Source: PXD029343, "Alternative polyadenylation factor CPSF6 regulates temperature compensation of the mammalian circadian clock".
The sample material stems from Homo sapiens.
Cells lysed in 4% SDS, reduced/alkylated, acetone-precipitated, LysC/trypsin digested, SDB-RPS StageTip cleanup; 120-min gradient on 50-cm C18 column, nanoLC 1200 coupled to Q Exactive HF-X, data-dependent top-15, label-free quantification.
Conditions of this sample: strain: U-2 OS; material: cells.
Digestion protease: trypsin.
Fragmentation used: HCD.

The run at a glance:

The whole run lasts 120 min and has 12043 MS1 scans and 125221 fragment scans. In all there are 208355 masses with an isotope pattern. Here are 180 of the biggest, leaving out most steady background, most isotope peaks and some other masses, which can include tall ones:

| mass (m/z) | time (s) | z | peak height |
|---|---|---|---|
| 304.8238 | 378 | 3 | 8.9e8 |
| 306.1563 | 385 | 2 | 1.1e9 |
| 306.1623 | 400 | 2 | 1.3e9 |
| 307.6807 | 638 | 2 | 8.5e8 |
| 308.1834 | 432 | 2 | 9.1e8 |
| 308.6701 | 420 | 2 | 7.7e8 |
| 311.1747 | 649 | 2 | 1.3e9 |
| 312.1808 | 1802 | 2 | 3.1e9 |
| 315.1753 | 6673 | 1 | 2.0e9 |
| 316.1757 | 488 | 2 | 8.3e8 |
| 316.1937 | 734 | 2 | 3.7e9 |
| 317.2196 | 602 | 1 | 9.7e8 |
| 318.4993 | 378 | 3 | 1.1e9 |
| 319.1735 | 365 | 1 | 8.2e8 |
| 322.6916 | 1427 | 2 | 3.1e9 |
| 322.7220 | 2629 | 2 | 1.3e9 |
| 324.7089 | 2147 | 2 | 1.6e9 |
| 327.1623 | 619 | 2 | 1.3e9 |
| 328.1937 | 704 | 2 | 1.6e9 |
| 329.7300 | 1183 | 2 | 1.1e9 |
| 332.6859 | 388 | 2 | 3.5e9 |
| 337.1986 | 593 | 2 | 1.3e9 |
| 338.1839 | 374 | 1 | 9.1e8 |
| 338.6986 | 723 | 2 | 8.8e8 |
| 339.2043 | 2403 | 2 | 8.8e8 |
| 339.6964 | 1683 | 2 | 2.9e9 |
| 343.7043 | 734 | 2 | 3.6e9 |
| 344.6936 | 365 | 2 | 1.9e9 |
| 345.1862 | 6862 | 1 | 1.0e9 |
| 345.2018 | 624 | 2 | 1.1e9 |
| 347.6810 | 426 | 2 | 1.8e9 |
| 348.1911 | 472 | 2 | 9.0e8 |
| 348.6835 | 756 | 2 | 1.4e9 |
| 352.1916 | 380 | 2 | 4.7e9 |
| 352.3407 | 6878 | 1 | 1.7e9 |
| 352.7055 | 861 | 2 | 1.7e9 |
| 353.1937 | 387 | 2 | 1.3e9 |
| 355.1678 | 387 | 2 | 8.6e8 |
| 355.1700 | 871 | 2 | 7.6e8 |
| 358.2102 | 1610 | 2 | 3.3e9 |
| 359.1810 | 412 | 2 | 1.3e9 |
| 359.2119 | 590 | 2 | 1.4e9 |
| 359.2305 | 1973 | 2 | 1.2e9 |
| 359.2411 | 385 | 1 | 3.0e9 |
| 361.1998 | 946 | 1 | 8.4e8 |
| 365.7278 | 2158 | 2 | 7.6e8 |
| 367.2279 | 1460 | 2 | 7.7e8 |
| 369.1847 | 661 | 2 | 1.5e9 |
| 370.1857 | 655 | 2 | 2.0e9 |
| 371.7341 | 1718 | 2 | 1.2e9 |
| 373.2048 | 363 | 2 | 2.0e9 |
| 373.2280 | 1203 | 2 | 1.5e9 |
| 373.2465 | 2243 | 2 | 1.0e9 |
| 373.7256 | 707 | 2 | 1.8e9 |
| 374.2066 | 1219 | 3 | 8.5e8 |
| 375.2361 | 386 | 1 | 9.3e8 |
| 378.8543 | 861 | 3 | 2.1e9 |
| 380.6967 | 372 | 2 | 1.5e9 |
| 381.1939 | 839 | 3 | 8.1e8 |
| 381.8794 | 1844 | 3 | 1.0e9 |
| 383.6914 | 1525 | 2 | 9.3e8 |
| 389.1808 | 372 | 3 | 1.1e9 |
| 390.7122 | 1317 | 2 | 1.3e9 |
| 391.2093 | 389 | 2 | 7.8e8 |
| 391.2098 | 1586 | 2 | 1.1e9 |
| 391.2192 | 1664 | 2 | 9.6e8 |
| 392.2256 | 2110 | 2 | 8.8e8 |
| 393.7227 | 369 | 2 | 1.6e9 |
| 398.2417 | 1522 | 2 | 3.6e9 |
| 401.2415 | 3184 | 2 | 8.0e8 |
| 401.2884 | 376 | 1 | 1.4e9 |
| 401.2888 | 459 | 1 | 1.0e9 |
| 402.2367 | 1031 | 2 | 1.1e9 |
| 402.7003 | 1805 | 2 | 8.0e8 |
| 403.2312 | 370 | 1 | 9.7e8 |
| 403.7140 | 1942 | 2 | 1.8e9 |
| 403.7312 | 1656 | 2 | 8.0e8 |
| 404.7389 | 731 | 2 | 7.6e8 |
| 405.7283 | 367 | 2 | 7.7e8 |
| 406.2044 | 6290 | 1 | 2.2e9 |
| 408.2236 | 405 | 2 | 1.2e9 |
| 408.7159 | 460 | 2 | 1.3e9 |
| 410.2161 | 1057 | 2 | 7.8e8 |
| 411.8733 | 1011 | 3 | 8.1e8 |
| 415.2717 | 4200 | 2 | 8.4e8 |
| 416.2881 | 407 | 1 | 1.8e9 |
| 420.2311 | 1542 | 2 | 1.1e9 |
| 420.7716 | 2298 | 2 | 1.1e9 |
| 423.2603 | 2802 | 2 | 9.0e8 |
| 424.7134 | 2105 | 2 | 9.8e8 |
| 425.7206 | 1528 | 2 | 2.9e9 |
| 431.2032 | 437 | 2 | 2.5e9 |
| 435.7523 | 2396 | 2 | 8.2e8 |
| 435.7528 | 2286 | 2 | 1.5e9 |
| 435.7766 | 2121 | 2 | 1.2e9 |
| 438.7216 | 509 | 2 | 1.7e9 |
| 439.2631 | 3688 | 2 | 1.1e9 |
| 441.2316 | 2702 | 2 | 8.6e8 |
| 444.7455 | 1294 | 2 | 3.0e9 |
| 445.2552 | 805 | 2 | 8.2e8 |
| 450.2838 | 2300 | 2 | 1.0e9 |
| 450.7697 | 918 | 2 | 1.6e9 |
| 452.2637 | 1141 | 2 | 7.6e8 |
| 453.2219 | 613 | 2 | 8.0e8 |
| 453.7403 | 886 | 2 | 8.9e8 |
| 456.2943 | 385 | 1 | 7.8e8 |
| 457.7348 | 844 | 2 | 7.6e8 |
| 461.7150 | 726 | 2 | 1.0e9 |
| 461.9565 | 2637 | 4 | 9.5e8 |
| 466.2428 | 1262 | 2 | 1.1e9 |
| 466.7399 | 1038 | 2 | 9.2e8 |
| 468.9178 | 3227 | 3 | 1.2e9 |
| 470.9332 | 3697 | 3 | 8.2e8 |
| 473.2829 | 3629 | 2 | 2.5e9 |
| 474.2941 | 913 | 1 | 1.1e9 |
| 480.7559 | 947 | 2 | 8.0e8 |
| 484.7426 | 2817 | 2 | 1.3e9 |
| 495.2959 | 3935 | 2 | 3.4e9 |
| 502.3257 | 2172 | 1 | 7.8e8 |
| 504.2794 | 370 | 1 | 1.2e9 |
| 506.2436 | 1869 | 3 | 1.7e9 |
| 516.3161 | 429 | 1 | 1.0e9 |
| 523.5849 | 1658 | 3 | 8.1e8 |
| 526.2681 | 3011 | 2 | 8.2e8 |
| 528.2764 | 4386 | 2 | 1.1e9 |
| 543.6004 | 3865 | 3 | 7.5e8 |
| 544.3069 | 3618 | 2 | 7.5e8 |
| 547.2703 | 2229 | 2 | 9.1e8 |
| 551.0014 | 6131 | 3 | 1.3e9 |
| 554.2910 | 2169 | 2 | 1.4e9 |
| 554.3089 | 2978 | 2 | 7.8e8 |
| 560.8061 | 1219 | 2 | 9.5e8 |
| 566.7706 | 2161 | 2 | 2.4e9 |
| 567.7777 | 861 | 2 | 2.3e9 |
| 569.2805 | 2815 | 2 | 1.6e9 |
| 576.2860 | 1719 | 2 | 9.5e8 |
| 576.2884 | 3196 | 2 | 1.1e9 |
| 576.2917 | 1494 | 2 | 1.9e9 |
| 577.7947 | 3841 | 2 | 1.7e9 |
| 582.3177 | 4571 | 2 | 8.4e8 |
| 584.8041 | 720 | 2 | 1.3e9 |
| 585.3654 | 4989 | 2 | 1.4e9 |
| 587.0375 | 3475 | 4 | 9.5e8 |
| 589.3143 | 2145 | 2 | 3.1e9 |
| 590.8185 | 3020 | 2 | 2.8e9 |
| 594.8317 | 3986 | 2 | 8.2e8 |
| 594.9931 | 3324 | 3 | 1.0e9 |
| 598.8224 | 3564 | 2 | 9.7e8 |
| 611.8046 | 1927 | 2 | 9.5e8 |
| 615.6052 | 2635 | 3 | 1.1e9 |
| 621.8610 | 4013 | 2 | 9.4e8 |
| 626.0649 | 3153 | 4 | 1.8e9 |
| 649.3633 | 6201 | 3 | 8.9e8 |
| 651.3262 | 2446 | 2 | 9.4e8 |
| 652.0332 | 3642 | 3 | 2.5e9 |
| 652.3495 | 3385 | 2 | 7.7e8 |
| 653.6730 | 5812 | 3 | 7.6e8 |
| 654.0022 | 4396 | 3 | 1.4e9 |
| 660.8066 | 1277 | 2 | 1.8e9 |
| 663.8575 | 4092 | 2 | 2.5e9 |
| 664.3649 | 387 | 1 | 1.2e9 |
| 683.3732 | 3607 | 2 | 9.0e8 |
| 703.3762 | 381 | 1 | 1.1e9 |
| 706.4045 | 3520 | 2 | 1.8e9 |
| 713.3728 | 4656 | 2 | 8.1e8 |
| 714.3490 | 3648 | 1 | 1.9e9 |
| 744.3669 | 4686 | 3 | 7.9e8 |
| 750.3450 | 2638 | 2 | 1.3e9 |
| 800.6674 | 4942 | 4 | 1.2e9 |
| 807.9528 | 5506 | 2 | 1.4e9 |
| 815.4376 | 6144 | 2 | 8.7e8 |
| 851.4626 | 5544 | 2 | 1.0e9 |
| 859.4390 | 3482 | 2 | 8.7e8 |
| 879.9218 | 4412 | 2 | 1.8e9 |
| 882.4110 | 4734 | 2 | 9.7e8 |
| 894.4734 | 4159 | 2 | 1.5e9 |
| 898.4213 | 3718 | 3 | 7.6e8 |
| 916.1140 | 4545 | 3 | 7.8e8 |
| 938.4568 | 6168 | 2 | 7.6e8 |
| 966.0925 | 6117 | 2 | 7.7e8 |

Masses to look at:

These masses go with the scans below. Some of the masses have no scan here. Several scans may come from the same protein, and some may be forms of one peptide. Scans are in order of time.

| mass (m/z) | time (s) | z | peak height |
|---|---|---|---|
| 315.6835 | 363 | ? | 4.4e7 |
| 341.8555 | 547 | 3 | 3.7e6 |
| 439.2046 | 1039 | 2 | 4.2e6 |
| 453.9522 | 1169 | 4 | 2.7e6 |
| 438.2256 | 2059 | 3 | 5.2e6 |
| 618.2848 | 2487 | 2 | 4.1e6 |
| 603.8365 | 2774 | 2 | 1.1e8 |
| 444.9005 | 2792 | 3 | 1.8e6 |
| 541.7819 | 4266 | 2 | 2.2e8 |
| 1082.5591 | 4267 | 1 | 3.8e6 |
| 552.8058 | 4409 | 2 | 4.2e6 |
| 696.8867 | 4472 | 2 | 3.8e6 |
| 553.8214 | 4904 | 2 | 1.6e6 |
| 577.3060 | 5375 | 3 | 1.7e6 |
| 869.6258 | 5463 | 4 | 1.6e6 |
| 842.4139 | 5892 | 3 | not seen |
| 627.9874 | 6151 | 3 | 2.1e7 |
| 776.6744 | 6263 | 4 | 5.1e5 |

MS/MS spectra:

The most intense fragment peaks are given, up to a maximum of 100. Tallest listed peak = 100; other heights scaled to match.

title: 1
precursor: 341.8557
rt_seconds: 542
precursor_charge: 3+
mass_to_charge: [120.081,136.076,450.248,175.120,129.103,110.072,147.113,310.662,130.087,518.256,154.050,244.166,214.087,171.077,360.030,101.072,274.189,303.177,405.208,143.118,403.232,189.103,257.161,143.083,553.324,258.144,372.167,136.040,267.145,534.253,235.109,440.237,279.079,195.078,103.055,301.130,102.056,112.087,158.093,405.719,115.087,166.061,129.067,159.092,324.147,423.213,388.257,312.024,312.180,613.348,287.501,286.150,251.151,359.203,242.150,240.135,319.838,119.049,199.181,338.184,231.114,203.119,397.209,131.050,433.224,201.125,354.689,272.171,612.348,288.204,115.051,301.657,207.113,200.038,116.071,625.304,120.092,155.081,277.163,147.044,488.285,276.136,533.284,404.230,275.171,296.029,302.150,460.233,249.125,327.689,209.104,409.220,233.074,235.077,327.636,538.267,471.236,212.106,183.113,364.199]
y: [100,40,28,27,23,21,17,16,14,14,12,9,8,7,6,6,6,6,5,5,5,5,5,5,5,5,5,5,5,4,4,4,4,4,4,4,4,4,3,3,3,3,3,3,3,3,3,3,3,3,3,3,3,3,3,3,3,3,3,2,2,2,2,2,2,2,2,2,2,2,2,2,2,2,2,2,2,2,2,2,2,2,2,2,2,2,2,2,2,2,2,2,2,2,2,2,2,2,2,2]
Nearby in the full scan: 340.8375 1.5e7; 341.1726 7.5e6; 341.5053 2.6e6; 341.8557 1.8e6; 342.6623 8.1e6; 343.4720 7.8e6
Possible identities:
1) YHAVLQHR - very high
Protein: Kanadaptin (SLC4A1AP, Q9BWU0)
Fragment matches:
* 175.12 = y1
* 312.18 = y2
* 440.24 = y3
* 553.32 = y4
* 277.16 = y4++
* 287.50 = y7+++
* 301.13 = b2
* 372.17 = b3
* 471.24 = b4
* 158.09 = y1-NH3
* 423.21 = y3-NH3
* 212.11 = y3-NH3++
* 101.07 = imm(Q)
* 110.07 = imm(H)
* 112.09 = imm(R-NH3)
* 136.08 = imm(Y)

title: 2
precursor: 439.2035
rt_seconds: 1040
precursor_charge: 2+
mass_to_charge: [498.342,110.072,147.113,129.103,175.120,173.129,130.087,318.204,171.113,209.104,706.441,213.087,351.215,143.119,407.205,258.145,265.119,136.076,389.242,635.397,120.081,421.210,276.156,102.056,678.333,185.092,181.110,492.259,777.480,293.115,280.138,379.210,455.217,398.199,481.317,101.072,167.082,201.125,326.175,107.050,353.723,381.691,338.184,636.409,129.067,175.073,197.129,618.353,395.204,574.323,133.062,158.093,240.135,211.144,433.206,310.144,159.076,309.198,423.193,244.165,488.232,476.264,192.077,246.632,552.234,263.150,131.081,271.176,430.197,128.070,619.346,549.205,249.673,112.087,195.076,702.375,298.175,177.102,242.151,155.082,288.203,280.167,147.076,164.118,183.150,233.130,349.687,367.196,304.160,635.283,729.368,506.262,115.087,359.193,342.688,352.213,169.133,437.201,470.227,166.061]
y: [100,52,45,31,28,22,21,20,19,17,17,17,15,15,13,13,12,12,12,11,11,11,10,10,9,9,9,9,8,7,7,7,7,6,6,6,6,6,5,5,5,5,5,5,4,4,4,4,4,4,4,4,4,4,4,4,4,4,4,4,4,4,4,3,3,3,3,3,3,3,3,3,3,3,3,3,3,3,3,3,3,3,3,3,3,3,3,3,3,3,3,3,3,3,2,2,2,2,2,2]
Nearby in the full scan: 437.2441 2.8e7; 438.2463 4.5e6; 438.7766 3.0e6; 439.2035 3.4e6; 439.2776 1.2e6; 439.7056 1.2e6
Possible identities:
1) EVPEM[Oxidation]EK - high
Protein: Proenkephalin-A (PENK, P01210)
Fragment matches:
* 147.11 = y1
* 276.16 = y2
* 423.19 = y3
* 552.23 = y4
* 326.18 = b3
* 455.22 = b4
* 129.10 = y1-H2O
* 130.09 = y1-NH3
* 258.15 = y2-H2O
* 359.19 = y3-CH4SO
* 437.20 = b4-H2O
* 102.06 = a1
* 201.13 = a2
* 298.18 = a3
* 407.21 = p-CH4SO++
* 430.20 = p-H2O++
Probably mixed in: VAAHPILR, 2+, precursor 438.78. Ions: b2 171.11, y1 175.12, b3 242.15, y2 288.20, b4 379.21, b5 476.26, y4 498.34, y5 635.40, y6 706.44, y7 777.48

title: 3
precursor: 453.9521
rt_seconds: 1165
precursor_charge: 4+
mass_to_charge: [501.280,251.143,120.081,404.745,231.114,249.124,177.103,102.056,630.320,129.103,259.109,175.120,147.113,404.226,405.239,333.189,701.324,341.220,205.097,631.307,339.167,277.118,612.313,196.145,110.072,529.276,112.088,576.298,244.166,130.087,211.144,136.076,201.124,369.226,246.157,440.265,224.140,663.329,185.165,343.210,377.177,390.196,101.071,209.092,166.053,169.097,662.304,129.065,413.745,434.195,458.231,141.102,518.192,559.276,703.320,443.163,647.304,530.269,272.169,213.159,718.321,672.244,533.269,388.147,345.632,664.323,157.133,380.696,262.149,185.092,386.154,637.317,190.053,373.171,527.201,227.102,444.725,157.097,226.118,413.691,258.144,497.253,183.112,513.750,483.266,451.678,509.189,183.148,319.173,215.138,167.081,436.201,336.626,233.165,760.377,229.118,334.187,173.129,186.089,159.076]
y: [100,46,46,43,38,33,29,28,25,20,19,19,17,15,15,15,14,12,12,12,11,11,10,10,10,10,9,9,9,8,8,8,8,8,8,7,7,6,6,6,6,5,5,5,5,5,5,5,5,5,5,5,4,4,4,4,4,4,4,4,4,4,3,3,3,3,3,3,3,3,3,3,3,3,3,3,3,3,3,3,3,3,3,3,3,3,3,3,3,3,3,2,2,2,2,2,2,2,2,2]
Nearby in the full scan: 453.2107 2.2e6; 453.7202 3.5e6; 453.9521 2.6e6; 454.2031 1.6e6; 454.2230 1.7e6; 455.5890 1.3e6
Possible identities:
1) EHHN[Deamidated]GNFTDPSSVNEK - moderate
2) EHHNGN[Deamidated]FTDPSSVNEK - very low
Positional isomers that this scan does not fully resolve.
Protein: Vacuole membrane protein 1 (VMP1, Q96GC9), if the peptide is right
Fragment matches under the best match:
* 147.11 = y1
* 390.20 = y3
* 576.30 = y5
* 663.33 = y6
* 760.38 = y7
* 380.70 = y7++
* 345.63 = b6++
* 527.20 = b9++
* 129.10 = y1-H2O
* 130.09 = y1-NH3
* 258.14 = y2-H2O
* 373.17 = y3-NH3
* 559.28 = y5-NH3
* 386.15 = b3-H2O
* 672.24 = b6-H2O
* 336.63 = b6-H2O++
* 518.19 = b9-H2O++
* 102.06 = a1
* 110.07 = imm(H)
* 120.08 = imm(F)

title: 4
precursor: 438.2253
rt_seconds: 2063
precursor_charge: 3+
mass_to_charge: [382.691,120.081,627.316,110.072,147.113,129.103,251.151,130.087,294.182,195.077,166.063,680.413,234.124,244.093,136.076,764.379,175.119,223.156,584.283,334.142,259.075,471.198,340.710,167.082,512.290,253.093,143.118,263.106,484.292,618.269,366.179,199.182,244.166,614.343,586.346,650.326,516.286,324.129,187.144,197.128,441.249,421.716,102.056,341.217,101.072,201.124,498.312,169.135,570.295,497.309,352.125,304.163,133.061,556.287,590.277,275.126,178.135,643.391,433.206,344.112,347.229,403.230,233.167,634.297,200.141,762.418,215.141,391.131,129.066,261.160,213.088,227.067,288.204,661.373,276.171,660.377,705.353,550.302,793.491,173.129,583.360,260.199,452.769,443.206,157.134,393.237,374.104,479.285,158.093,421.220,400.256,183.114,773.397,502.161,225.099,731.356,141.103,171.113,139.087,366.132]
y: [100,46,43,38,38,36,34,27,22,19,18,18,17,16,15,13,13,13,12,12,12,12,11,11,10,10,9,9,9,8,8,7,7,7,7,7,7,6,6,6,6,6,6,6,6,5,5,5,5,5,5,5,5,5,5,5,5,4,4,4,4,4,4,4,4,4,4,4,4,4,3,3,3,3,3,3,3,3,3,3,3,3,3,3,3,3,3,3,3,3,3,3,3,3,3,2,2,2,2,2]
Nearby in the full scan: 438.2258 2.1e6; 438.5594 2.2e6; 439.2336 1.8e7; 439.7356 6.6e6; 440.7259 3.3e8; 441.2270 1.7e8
Possible identities:
1) EM[Oxidation]DQLPVHSIK - very high
Protein: General transcription factor 3C polypeptide 4 (GTF3C4, Q9UKN8)
Fragment matches:
* 147.11 = y1
* 260.20 = y2
* 347.23 = y3
* 484.29 = y4
* 583.36 = y5
* 680.41 = y6
* 340.71 = y6++
* 793.49 = y7
* 129.10 = y1-H2O
* 130.09 = y1-NH3
* 452.77 = y8-NH3++
* 213.09 = b2-CH4SO
* 259.08 = b2-H2O
* 374.10 = b3-H2O
* 502.16 = b4-H2O
* 102.06 = a1
* 101.07 = imm(Q)
* 110.07 = imm(H)

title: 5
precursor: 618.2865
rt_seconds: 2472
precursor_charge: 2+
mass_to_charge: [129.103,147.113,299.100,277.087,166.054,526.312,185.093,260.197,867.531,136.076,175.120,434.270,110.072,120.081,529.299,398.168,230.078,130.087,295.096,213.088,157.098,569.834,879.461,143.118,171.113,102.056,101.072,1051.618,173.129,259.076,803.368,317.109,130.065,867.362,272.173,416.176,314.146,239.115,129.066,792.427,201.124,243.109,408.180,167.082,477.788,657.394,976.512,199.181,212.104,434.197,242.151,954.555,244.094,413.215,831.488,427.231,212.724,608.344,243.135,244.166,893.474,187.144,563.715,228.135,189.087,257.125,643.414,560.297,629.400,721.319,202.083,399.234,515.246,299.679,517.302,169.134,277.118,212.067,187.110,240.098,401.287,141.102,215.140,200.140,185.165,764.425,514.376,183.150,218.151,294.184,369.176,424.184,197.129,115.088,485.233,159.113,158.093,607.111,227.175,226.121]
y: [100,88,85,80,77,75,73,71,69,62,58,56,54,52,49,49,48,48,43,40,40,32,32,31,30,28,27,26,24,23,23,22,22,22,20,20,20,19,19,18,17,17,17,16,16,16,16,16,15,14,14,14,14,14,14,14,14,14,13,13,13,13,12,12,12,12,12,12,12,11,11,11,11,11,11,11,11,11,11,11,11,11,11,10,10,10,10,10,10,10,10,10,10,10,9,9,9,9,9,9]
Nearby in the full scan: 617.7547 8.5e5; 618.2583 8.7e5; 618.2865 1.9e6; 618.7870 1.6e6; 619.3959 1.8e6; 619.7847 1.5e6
Possible identities:
1) NDSVVAGGGAIEM[Oxidation] - very high
Protein: T-complex protein 1 subunit eta (CCT7, Q99832)
Fragment matches:
* 166.05 = y1
* 295.10 = y2
* 408.18 = y3
* 721.32 = y8
* 230.08 = b2
* 317.11 = b3
* 416.18 = b4
* 515.25 = b5
* 277.09 = y2-H2O
* 212.07 = b2-H2O
* 299.10 = b3-H2O
* 398.17 = b4-H2O
* 202.08 = a2
* 102.06 = imm(E)

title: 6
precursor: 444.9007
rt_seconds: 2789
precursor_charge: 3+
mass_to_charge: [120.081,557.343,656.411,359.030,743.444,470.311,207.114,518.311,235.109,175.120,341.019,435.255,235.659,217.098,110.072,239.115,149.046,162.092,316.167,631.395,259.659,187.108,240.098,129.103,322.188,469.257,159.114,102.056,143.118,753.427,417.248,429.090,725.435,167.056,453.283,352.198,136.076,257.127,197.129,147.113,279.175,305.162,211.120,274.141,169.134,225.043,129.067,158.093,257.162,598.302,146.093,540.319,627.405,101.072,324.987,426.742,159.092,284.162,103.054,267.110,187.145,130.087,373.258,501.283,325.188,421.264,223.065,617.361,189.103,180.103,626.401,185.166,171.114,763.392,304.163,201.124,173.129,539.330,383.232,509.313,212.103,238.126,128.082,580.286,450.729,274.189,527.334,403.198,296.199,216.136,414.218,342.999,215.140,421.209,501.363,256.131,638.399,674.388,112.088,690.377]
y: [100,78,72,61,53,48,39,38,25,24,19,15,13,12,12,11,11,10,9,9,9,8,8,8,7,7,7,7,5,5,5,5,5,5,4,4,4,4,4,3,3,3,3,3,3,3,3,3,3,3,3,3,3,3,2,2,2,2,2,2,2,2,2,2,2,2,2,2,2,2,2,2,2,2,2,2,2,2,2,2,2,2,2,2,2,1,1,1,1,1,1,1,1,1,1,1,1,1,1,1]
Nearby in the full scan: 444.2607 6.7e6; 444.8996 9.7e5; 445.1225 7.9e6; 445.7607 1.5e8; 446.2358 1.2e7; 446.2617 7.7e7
Possible identities: unassigned
Part of the spectrum fits: FSVSPVVR, 2+, precursor 445.76. Ions: y1 175.12, b2 235.11, y2 274.19, y3 373.26, b4 421.21, y4 470.31, y5 557.34, y6 656.41, y7 743.44

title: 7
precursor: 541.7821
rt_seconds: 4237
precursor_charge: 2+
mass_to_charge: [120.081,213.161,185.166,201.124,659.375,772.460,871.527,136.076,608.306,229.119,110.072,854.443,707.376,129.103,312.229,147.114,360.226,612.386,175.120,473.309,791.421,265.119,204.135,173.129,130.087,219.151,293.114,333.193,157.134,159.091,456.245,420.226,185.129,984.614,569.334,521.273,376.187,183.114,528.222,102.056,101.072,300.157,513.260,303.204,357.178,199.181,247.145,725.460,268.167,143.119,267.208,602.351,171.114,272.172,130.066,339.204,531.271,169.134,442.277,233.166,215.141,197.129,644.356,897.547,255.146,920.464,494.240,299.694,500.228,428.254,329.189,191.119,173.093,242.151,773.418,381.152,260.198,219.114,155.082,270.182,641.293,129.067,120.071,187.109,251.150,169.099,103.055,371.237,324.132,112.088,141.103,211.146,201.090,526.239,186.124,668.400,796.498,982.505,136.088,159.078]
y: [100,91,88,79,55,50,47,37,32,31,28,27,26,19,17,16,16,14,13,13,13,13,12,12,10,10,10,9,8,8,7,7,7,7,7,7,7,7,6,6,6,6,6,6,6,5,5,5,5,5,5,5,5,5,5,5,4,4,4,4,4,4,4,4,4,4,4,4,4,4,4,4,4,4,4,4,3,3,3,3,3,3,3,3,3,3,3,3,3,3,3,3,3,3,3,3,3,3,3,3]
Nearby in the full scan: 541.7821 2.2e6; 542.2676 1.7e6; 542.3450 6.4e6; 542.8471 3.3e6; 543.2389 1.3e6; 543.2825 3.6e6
Possible identities:
1) DLFVSTSWK - very high
Protein: Ferroptosis suppressor protein 1 (AIFM2, Q9BRQ8)
Fragment matches:
* 147.11 = y1
* 333.19 = y2
* 420.23 = y3
* 521.27 = y4
* 608.31 = y5
* 707.38 = y6
* 854.44 = y7
* 229.12 = b2
* 376.19 = b3
* 129.10 = y1-H2O
* 130.09 = y1-NH3
* 201.12 = a2
* 120.08 = imm(F)
* 159.09 = imm(W)
Probably mixed in: VLVIGELGVGK, 2+, precursor 542.35. Ions: y2 204.14, b2 213.16, y3 303.20, b3 312.23, y4 360.23, y5 473.31, y6 602.35, y7 659.38, y8 772.46, y9 871.53, y10 984.61

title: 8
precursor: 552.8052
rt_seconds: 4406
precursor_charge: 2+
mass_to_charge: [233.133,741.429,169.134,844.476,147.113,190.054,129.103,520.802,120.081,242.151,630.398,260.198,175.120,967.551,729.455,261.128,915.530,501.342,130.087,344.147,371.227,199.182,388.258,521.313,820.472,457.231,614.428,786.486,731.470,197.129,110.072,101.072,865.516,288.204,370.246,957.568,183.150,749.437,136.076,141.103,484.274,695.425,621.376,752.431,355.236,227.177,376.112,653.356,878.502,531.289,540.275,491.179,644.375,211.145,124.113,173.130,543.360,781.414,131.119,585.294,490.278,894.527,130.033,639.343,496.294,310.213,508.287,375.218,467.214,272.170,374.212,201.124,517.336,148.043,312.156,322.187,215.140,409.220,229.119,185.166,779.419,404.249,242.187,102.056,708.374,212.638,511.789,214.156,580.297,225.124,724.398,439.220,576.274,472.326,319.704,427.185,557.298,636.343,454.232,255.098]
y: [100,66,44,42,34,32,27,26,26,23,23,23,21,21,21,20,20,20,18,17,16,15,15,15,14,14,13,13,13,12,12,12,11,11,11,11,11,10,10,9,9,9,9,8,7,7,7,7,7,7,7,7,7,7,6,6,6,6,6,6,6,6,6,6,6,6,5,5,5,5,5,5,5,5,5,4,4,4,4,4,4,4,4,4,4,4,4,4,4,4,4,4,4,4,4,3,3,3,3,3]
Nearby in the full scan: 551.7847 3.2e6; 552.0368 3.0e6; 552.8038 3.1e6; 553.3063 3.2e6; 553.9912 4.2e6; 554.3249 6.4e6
Possible identities:
1) M[Oxidation]LDDLLQLK - very high
Protein: T-complex protein 1 subunit eta (CCT7, Q99832)
Fragment matches:
* 147.11 = y1
* 260.20 = y2
* 388.26 = y3
* 501.34 = y4
* 614.43 = y5
* 729.46 = y6
* 844.48 = y7
* 957.57 = y8
* 261.13 = b2
* 491.18 = b4
* 129.10 = y1-H2O
* 130.09 = y1-NH3
* 242.19 = y2-H2O
* 370.25 = y3-H2O
* 371.23 = y3-NH3
* 197.13 = b2-CH4SO
* 312.16 = b3-CH4SO
* 427.19 = b4-CH4SO
* 653.36 = b6-CH4SO
* 781.41 = b7-CH4SO
* 233.13 = a2
* 520.80 = p-CH4SO++
* 344.15 = int LDD
* 355.24 = int LLQ
* 457.23 = int LDDL
* 101.07 = imm(Q)

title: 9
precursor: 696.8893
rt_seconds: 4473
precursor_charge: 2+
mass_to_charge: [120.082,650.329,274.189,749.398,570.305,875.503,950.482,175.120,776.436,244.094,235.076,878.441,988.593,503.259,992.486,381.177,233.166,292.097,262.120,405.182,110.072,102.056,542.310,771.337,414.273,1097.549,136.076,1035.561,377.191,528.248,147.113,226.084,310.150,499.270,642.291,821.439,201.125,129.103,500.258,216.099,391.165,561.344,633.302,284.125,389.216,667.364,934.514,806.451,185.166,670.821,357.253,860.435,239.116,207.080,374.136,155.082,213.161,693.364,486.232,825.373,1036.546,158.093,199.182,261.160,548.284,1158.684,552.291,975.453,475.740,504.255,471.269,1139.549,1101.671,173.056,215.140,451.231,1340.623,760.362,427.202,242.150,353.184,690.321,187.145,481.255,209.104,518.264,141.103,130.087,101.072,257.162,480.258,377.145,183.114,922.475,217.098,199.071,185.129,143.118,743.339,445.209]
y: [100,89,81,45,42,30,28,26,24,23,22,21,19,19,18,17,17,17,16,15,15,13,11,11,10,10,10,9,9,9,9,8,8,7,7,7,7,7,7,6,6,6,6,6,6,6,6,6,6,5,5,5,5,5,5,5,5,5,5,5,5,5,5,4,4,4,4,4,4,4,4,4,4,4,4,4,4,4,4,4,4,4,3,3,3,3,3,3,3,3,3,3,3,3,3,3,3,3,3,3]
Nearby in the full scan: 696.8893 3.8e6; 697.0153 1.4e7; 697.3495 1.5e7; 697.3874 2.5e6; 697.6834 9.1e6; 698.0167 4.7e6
Possible identities:
1) M[Oxidation]SGLIVGSAFGPIK - very high
Protein: General transcription factor 3C polypeptide 4 (GTF3C4, Q9UKN8)
Fragment matches:
* 147.11 = y1
* 357.25 = y3
* 414.27 = y4
* 561.34 = y5
* 776.44 = y8
* 875.50 = y9
* 988.59 = y10
* 1101.67 = y11
* 1158.68 = y12
* 235.08 = b2
* 292.10 = b3
* 405.18 = b4
* 518.26 = b5
* 129.10 = y1-H2O
* 130.09 = y1-NH3
* 500.26 = b5-H2O
* 207.08 = a2
* 216.10 = int GSA
* 120.08 = imm(F)
Probably mixed in: DGALTQLNVAFSR, 2+, precursor 696.38. Ions: b2 173.06, y1 175.12, b3 244.09, y4 480.26, y7 806.45, y8 934.51, y9 1035.56

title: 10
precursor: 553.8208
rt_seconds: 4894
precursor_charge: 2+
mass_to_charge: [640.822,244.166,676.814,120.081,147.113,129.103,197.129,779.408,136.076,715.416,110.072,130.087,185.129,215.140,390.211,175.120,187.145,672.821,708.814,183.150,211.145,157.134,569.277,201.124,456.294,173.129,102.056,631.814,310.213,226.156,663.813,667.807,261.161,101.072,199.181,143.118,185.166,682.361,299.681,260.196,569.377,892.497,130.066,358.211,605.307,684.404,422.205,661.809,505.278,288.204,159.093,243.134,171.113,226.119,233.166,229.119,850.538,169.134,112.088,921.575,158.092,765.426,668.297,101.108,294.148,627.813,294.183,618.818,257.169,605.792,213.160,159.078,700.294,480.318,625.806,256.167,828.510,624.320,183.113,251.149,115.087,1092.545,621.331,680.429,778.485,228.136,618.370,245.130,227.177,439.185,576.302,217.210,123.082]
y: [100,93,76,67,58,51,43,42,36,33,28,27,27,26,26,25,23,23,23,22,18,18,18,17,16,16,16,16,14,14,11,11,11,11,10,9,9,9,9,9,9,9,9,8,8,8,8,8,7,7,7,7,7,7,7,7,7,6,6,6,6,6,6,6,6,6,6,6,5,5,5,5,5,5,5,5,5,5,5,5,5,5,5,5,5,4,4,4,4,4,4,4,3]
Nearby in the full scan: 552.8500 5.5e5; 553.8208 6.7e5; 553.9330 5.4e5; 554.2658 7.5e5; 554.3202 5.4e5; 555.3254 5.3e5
Possible identities:
1) LTLPLFGAM[Oxidation]K - very high
Protein: Kanadaptin (SLC4A1AP, Q9BWU0)
Fragment matches:
* 147.11 = y1
* 294.15 = y2
* 422.21 = y4
* 569.28 = y5
* 682.36 = y6
* 779.41 = y7
* 390.21 = y7++
* 892.50 = y8
* 215.14 = b2
* 129.10 = y1-H2O
* 130.09 = y1-NH3
* 358.21 = y4-CH4SO
* 505.28 = y5-CH4SO
* 715.42 = y7-CH4SO
* 197.13 = b2-H2O
* 310.21 = b3-H2O
* 187.15 = a2
* 101.11 = imm(K)
* 120.08 = imm(F)

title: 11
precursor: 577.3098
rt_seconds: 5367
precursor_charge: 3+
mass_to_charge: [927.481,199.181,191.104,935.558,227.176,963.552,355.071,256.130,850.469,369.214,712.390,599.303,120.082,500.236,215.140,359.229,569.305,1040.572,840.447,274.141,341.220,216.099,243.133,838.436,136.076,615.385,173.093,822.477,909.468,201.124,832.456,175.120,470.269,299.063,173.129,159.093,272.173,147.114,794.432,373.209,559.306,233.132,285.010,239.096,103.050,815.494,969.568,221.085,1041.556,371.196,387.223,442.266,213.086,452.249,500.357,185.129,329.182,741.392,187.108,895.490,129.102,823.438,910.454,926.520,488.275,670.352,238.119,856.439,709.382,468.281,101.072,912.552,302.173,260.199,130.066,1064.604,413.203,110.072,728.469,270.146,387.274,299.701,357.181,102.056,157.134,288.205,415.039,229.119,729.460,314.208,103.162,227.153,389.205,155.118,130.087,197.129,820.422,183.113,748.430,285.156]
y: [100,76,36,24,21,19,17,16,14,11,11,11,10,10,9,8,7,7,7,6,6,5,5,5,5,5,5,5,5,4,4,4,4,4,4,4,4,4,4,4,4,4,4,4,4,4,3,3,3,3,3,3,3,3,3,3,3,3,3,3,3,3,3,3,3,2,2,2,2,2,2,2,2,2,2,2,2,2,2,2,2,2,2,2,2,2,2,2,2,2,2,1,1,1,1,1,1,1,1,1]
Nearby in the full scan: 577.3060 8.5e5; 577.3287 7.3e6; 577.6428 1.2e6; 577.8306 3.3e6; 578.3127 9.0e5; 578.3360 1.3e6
Possible identities:
1) IELEEM[Oxidation]GPSLDLVLR - high
Protein: Ribosome production factor 2 homolog (RPF2, Q9H7B2)
Fragment matches:
* 175.12 = y1
* 288.21 = y2
* 387.27 = y3
* 500.36 = y4
* 615.39 = y5
* 728.47 = y6
* 815.49 = y7
* 912.55 = y8
* 969.57 = y9
* 243.13 = b2
* 215.14 = a2
* 102.06 = imm(E)

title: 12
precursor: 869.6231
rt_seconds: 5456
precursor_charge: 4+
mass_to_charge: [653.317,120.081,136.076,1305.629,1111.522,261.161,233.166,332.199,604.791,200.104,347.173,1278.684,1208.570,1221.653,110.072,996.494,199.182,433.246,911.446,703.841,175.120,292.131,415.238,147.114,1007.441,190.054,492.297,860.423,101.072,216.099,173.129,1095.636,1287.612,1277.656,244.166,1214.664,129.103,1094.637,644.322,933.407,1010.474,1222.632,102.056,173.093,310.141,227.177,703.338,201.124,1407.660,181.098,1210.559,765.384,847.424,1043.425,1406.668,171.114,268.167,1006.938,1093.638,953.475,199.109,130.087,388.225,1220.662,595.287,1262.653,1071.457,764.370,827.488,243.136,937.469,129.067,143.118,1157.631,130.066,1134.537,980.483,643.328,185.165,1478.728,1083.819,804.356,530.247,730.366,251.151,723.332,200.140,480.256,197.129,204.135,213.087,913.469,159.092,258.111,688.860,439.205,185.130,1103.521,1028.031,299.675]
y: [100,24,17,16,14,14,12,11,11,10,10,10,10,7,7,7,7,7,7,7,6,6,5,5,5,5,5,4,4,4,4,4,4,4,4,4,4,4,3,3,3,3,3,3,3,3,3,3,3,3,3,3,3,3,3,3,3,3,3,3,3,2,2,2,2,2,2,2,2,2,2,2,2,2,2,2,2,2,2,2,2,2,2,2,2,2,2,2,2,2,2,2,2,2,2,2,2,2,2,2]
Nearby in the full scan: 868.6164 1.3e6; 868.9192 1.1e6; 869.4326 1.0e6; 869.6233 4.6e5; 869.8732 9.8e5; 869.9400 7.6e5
Possible identities:
1) LSGAEPDDEEYQEFEEM[Oxidation]LEHAESAQDFASR - high
Protein: Vacuole membrane protein 1 (VMP1, Q96GC9)
Fragment matches:
* 175.12 = y1
* 480.26 = y4
* 595.29 = y5
* 723.33 = y6
* 804.36 = y14++
* 933.41 = y16++
* 1006.94 = y17++
* 1071.46 = y18++
* 201.12 = b2
* 1043.43 = b10
* 173.13 = a2
* 101.07 = imm(Q)
* 102.06 = imm(E)
* 110.07 = imm(H)
* 120.08 = imm(F)
* 136.08 = imm(Y)
* 1007.44 = y17++ isotope

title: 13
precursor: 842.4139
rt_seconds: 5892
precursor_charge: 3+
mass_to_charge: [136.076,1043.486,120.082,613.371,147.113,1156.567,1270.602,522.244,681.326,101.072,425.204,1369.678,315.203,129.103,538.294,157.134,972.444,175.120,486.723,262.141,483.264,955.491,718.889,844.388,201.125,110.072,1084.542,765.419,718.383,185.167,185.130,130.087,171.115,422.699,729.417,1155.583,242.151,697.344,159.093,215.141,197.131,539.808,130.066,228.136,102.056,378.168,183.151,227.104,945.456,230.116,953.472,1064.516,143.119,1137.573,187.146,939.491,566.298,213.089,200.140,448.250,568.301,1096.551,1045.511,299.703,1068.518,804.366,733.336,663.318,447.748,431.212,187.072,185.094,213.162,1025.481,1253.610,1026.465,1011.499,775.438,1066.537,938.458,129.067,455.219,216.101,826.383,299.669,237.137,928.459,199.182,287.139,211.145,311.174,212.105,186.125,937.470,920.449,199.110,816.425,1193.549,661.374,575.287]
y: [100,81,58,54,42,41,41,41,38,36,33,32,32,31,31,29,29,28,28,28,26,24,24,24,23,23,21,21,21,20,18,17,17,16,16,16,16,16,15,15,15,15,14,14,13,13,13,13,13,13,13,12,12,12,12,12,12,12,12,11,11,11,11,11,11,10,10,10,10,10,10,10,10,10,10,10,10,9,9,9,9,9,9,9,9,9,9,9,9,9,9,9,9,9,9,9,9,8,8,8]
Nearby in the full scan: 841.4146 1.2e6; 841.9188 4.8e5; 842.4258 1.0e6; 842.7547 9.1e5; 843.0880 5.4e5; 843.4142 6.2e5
Possible identities:
1) VHTVEDYQAIVDAEW[Trp->Kynurenin]NILYDK - high
Protein: T-complex protein 1 subunit eta (CCT7, Q99832)
Fragment matches:
* 147.11 = y1
* 262.14 = y2
* 425.20 = y3
* 538.29 = y4
* 765.42 = y6
* 955.49 = y7
* 1084.54 = y8
* 1155.58 = y9
* 1270.60 = y10
* 1369.68 = y11
* 237.14 = b2
* 566.30 = b5
* 681.33 = b6
* 844.39 = b7
* 422.70 = b7++
* 972.44 = b8
* 486.72 = b8++
* 1043.49 = b9
* 522.24 = b9++
* 1156.57 = b10
* 129.10 = y1-H2O
* 130.09 = y1-NH3
* 937.47 = y7-H2O
* 938.46 = y7-NH3
* 1066.54 = y8-H2O
* 1137.57 = y9-H2O
* 663.32 = b6-H2O
* 826.38 = b7-H2O
* 1025.48 = b9-H2O
* 1026.47 = b9-NH3
* 157.13 = int AI-CO
* 185.13 = int AI
* 185.17 = int IV-CO
* 187.07 = int DA
* 200.14 = int NI-CO
* 201.13 = int TV
* 213.16 = int IV
* 228.14 = int NI
* 101.07 = imm(Q)
* 102.06 = imm(E)
* 110.07 = imm(H)
* 136.08 = imm(Y)
* 159.09 = imm(W)

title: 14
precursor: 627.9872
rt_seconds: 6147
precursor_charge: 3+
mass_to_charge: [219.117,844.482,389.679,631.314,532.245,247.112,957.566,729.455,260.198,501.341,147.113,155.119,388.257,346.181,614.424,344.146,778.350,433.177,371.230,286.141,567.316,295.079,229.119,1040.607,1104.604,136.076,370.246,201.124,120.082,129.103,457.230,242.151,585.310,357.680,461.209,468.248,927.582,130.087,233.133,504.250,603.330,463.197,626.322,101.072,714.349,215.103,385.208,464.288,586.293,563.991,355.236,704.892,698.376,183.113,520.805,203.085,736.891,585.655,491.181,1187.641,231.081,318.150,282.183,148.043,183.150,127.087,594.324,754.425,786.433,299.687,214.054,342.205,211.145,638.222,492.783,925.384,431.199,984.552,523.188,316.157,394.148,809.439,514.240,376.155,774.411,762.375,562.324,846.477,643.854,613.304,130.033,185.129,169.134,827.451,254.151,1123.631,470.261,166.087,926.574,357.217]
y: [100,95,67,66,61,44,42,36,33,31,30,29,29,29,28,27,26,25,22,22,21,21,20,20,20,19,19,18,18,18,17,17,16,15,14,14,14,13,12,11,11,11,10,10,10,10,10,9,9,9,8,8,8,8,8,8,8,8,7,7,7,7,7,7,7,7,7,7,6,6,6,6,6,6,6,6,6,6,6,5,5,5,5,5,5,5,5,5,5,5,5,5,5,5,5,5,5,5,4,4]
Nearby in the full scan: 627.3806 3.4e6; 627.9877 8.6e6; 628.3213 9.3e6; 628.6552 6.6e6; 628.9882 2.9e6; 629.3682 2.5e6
Relative to scan 8, the neutral mass is about 777.34 Da heavier. Shared peaks include that scan's y1, y2, y3, y4, y5, y6, y7 and y8.
Possible identities:
1) M[Oxidation]VVDAVMM[Dioxidation]LDDLLQLK - moderate
2) M[Oxidation]VVDAVM[Dioxidation]MLDDLLQLK - very low
Positional isomers that this scan does not fully resolve.
Protein: T-complex protein 1 subunit eta (CCT7, Q99832)
Fragment matches under the best match:
* 147.11 = y1
* 260.20 = y2
* 388.26 = y3
* 501.34 = y4
* 614.42 = y5
* 729.46 = y6
* 844.48 = y7
* 957.57 = y8
* 626.32 = y10++
* 247.11 = b2
* 346.18 = b3
* 461.21 = b4
* 532.25 = b5
* 631.31 = b6
* 925.38 = b8
* 129.10 = y1-H2O
* 130.09 = y1-NH3
* 370.25 = y3-H2O
* 371.23 = y3-NH3
* 827.45 = y7-NH3
* 183.11 = b2-CH4SO
* 282.18 = b3-CH4SO
* 468.25 = b5-CH4SO
* 567.32 = b6-CH4SO
* 613.30 = b6-H2O
* 219.12 = a2
* 504.25 = a5
* 201.12 = int LD-CO
* 215.10 = int VD
* 229.12 = int LD
* 242.15 = int LQ
* 286.14 = int VDA
* 295.08 = int MM[Dioxidation]
* 342.21 = int DLL
* 344.15 = int LDD
* 355.24 = int LLQ
* 385.21 = int VVDA
* 394.15 = int VMM[Dioxidation]
* 457.23 = int LDDL
* 470.26 = int DLLQ
* 523.19 = int MM[Dioxidation]LD
* 101.07 = imm(Q)

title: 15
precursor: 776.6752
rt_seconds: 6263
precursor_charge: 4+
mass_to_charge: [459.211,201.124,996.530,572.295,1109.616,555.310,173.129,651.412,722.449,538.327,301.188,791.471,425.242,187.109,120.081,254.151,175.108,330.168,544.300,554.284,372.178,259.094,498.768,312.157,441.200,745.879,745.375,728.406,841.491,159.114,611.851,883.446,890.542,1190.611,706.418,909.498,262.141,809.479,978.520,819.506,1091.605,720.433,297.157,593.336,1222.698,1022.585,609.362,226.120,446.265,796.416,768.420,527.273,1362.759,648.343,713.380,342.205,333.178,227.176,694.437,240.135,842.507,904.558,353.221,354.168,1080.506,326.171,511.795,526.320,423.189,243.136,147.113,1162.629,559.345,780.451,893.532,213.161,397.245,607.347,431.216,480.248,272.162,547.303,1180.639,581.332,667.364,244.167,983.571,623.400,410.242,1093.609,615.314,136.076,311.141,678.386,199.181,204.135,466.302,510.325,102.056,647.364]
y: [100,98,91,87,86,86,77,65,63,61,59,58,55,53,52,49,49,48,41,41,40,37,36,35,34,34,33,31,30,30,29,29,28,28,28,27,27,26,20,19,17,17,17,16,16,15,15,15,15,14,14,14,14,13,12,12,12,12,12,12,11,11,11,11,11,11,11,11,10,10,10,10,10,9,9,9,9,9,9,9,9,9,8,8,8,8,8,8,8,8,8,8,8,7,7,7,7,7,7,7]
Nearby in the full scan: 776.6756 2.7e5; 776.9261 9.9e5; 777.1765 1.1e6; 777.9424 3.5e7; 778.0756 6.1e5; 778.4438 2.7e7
Possible identities: unassigned

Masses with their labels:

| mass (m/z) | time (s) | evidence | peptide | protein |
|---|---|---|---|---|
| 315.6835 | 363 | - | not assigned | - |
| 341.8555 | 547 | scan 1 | YHAVLQHR | SLC4A1AP |
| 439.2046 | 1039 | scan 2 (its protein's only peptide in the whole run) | EVPEM[Oxidation]EK | PENK (rests on one peptide) |
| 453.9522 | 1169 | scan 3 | EHHN[Deamidated]GNFTDPSSVNEK (uncertain) | VMP1, if the peptide is right |
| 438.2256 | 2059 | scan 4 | EM[Oxidation]DQLPVHSIK | GTF3C4 |
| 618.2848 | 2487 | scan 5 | NDSVVAGGGAIEM[Oxidation] | CCT7 |
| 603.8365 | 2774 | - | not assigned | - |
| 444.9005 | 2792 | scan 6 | not assigned | - |
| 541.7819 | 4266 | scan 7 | DLFVSTSWK | AIFM2 |
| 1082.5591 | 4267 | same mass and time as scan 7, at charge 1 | DLFVSTSWK | AIFM2 |
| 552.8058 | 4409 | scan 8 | M[Oxidation]LDDLLQLK | CCT7 |
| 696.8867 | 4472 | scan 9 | M[Oxidation]SGLIVGSAFGPIK | GTF3C4 |
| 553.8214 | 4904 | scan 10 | LTLPLFGAM[Oxidation]K | SLC4A1AP |
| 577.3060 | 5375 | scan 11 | IELEEM[Oxidation]GPSLDLVLR | RPF2 |
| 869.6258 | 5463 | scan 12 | LSGAEPDDEEYQEFEEM[Oxidation]LEHAESAQDFASR | VMP1 |
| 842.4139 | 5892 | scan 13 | VHTVEDYQAIVDAEW[Trp->Kynurenin]NILYDK | CCT7 |
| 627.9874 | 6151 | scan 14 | M[Oxidation]VVDAVMM[Dioxidation]LDDLLQLK (site uncertain) | CCT7 |
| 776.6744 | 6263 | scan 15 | not assigned | - |

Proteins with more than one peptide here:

- Scans 1 and 10: 2 peptides of Kanadaptin (SLC4A1AP, Q9BWU0). These scans cover residues 155-162 and 549-558 of its 742 residues.
- Scans 4 and 9: 2 peptides of General transcription factor 3C polypeptide 4 (GTF3C4, Q9UKN8). These scans cover residues 328-341 and 365-375 of its 822 residues.
- Scans 5, 8, 13 and 14: 4 peptides of T-complex protein 1 subunit eta (CCT7, Q99832). These scans cover residues 178-193, 257-277 and 402-414 of its 543 residues.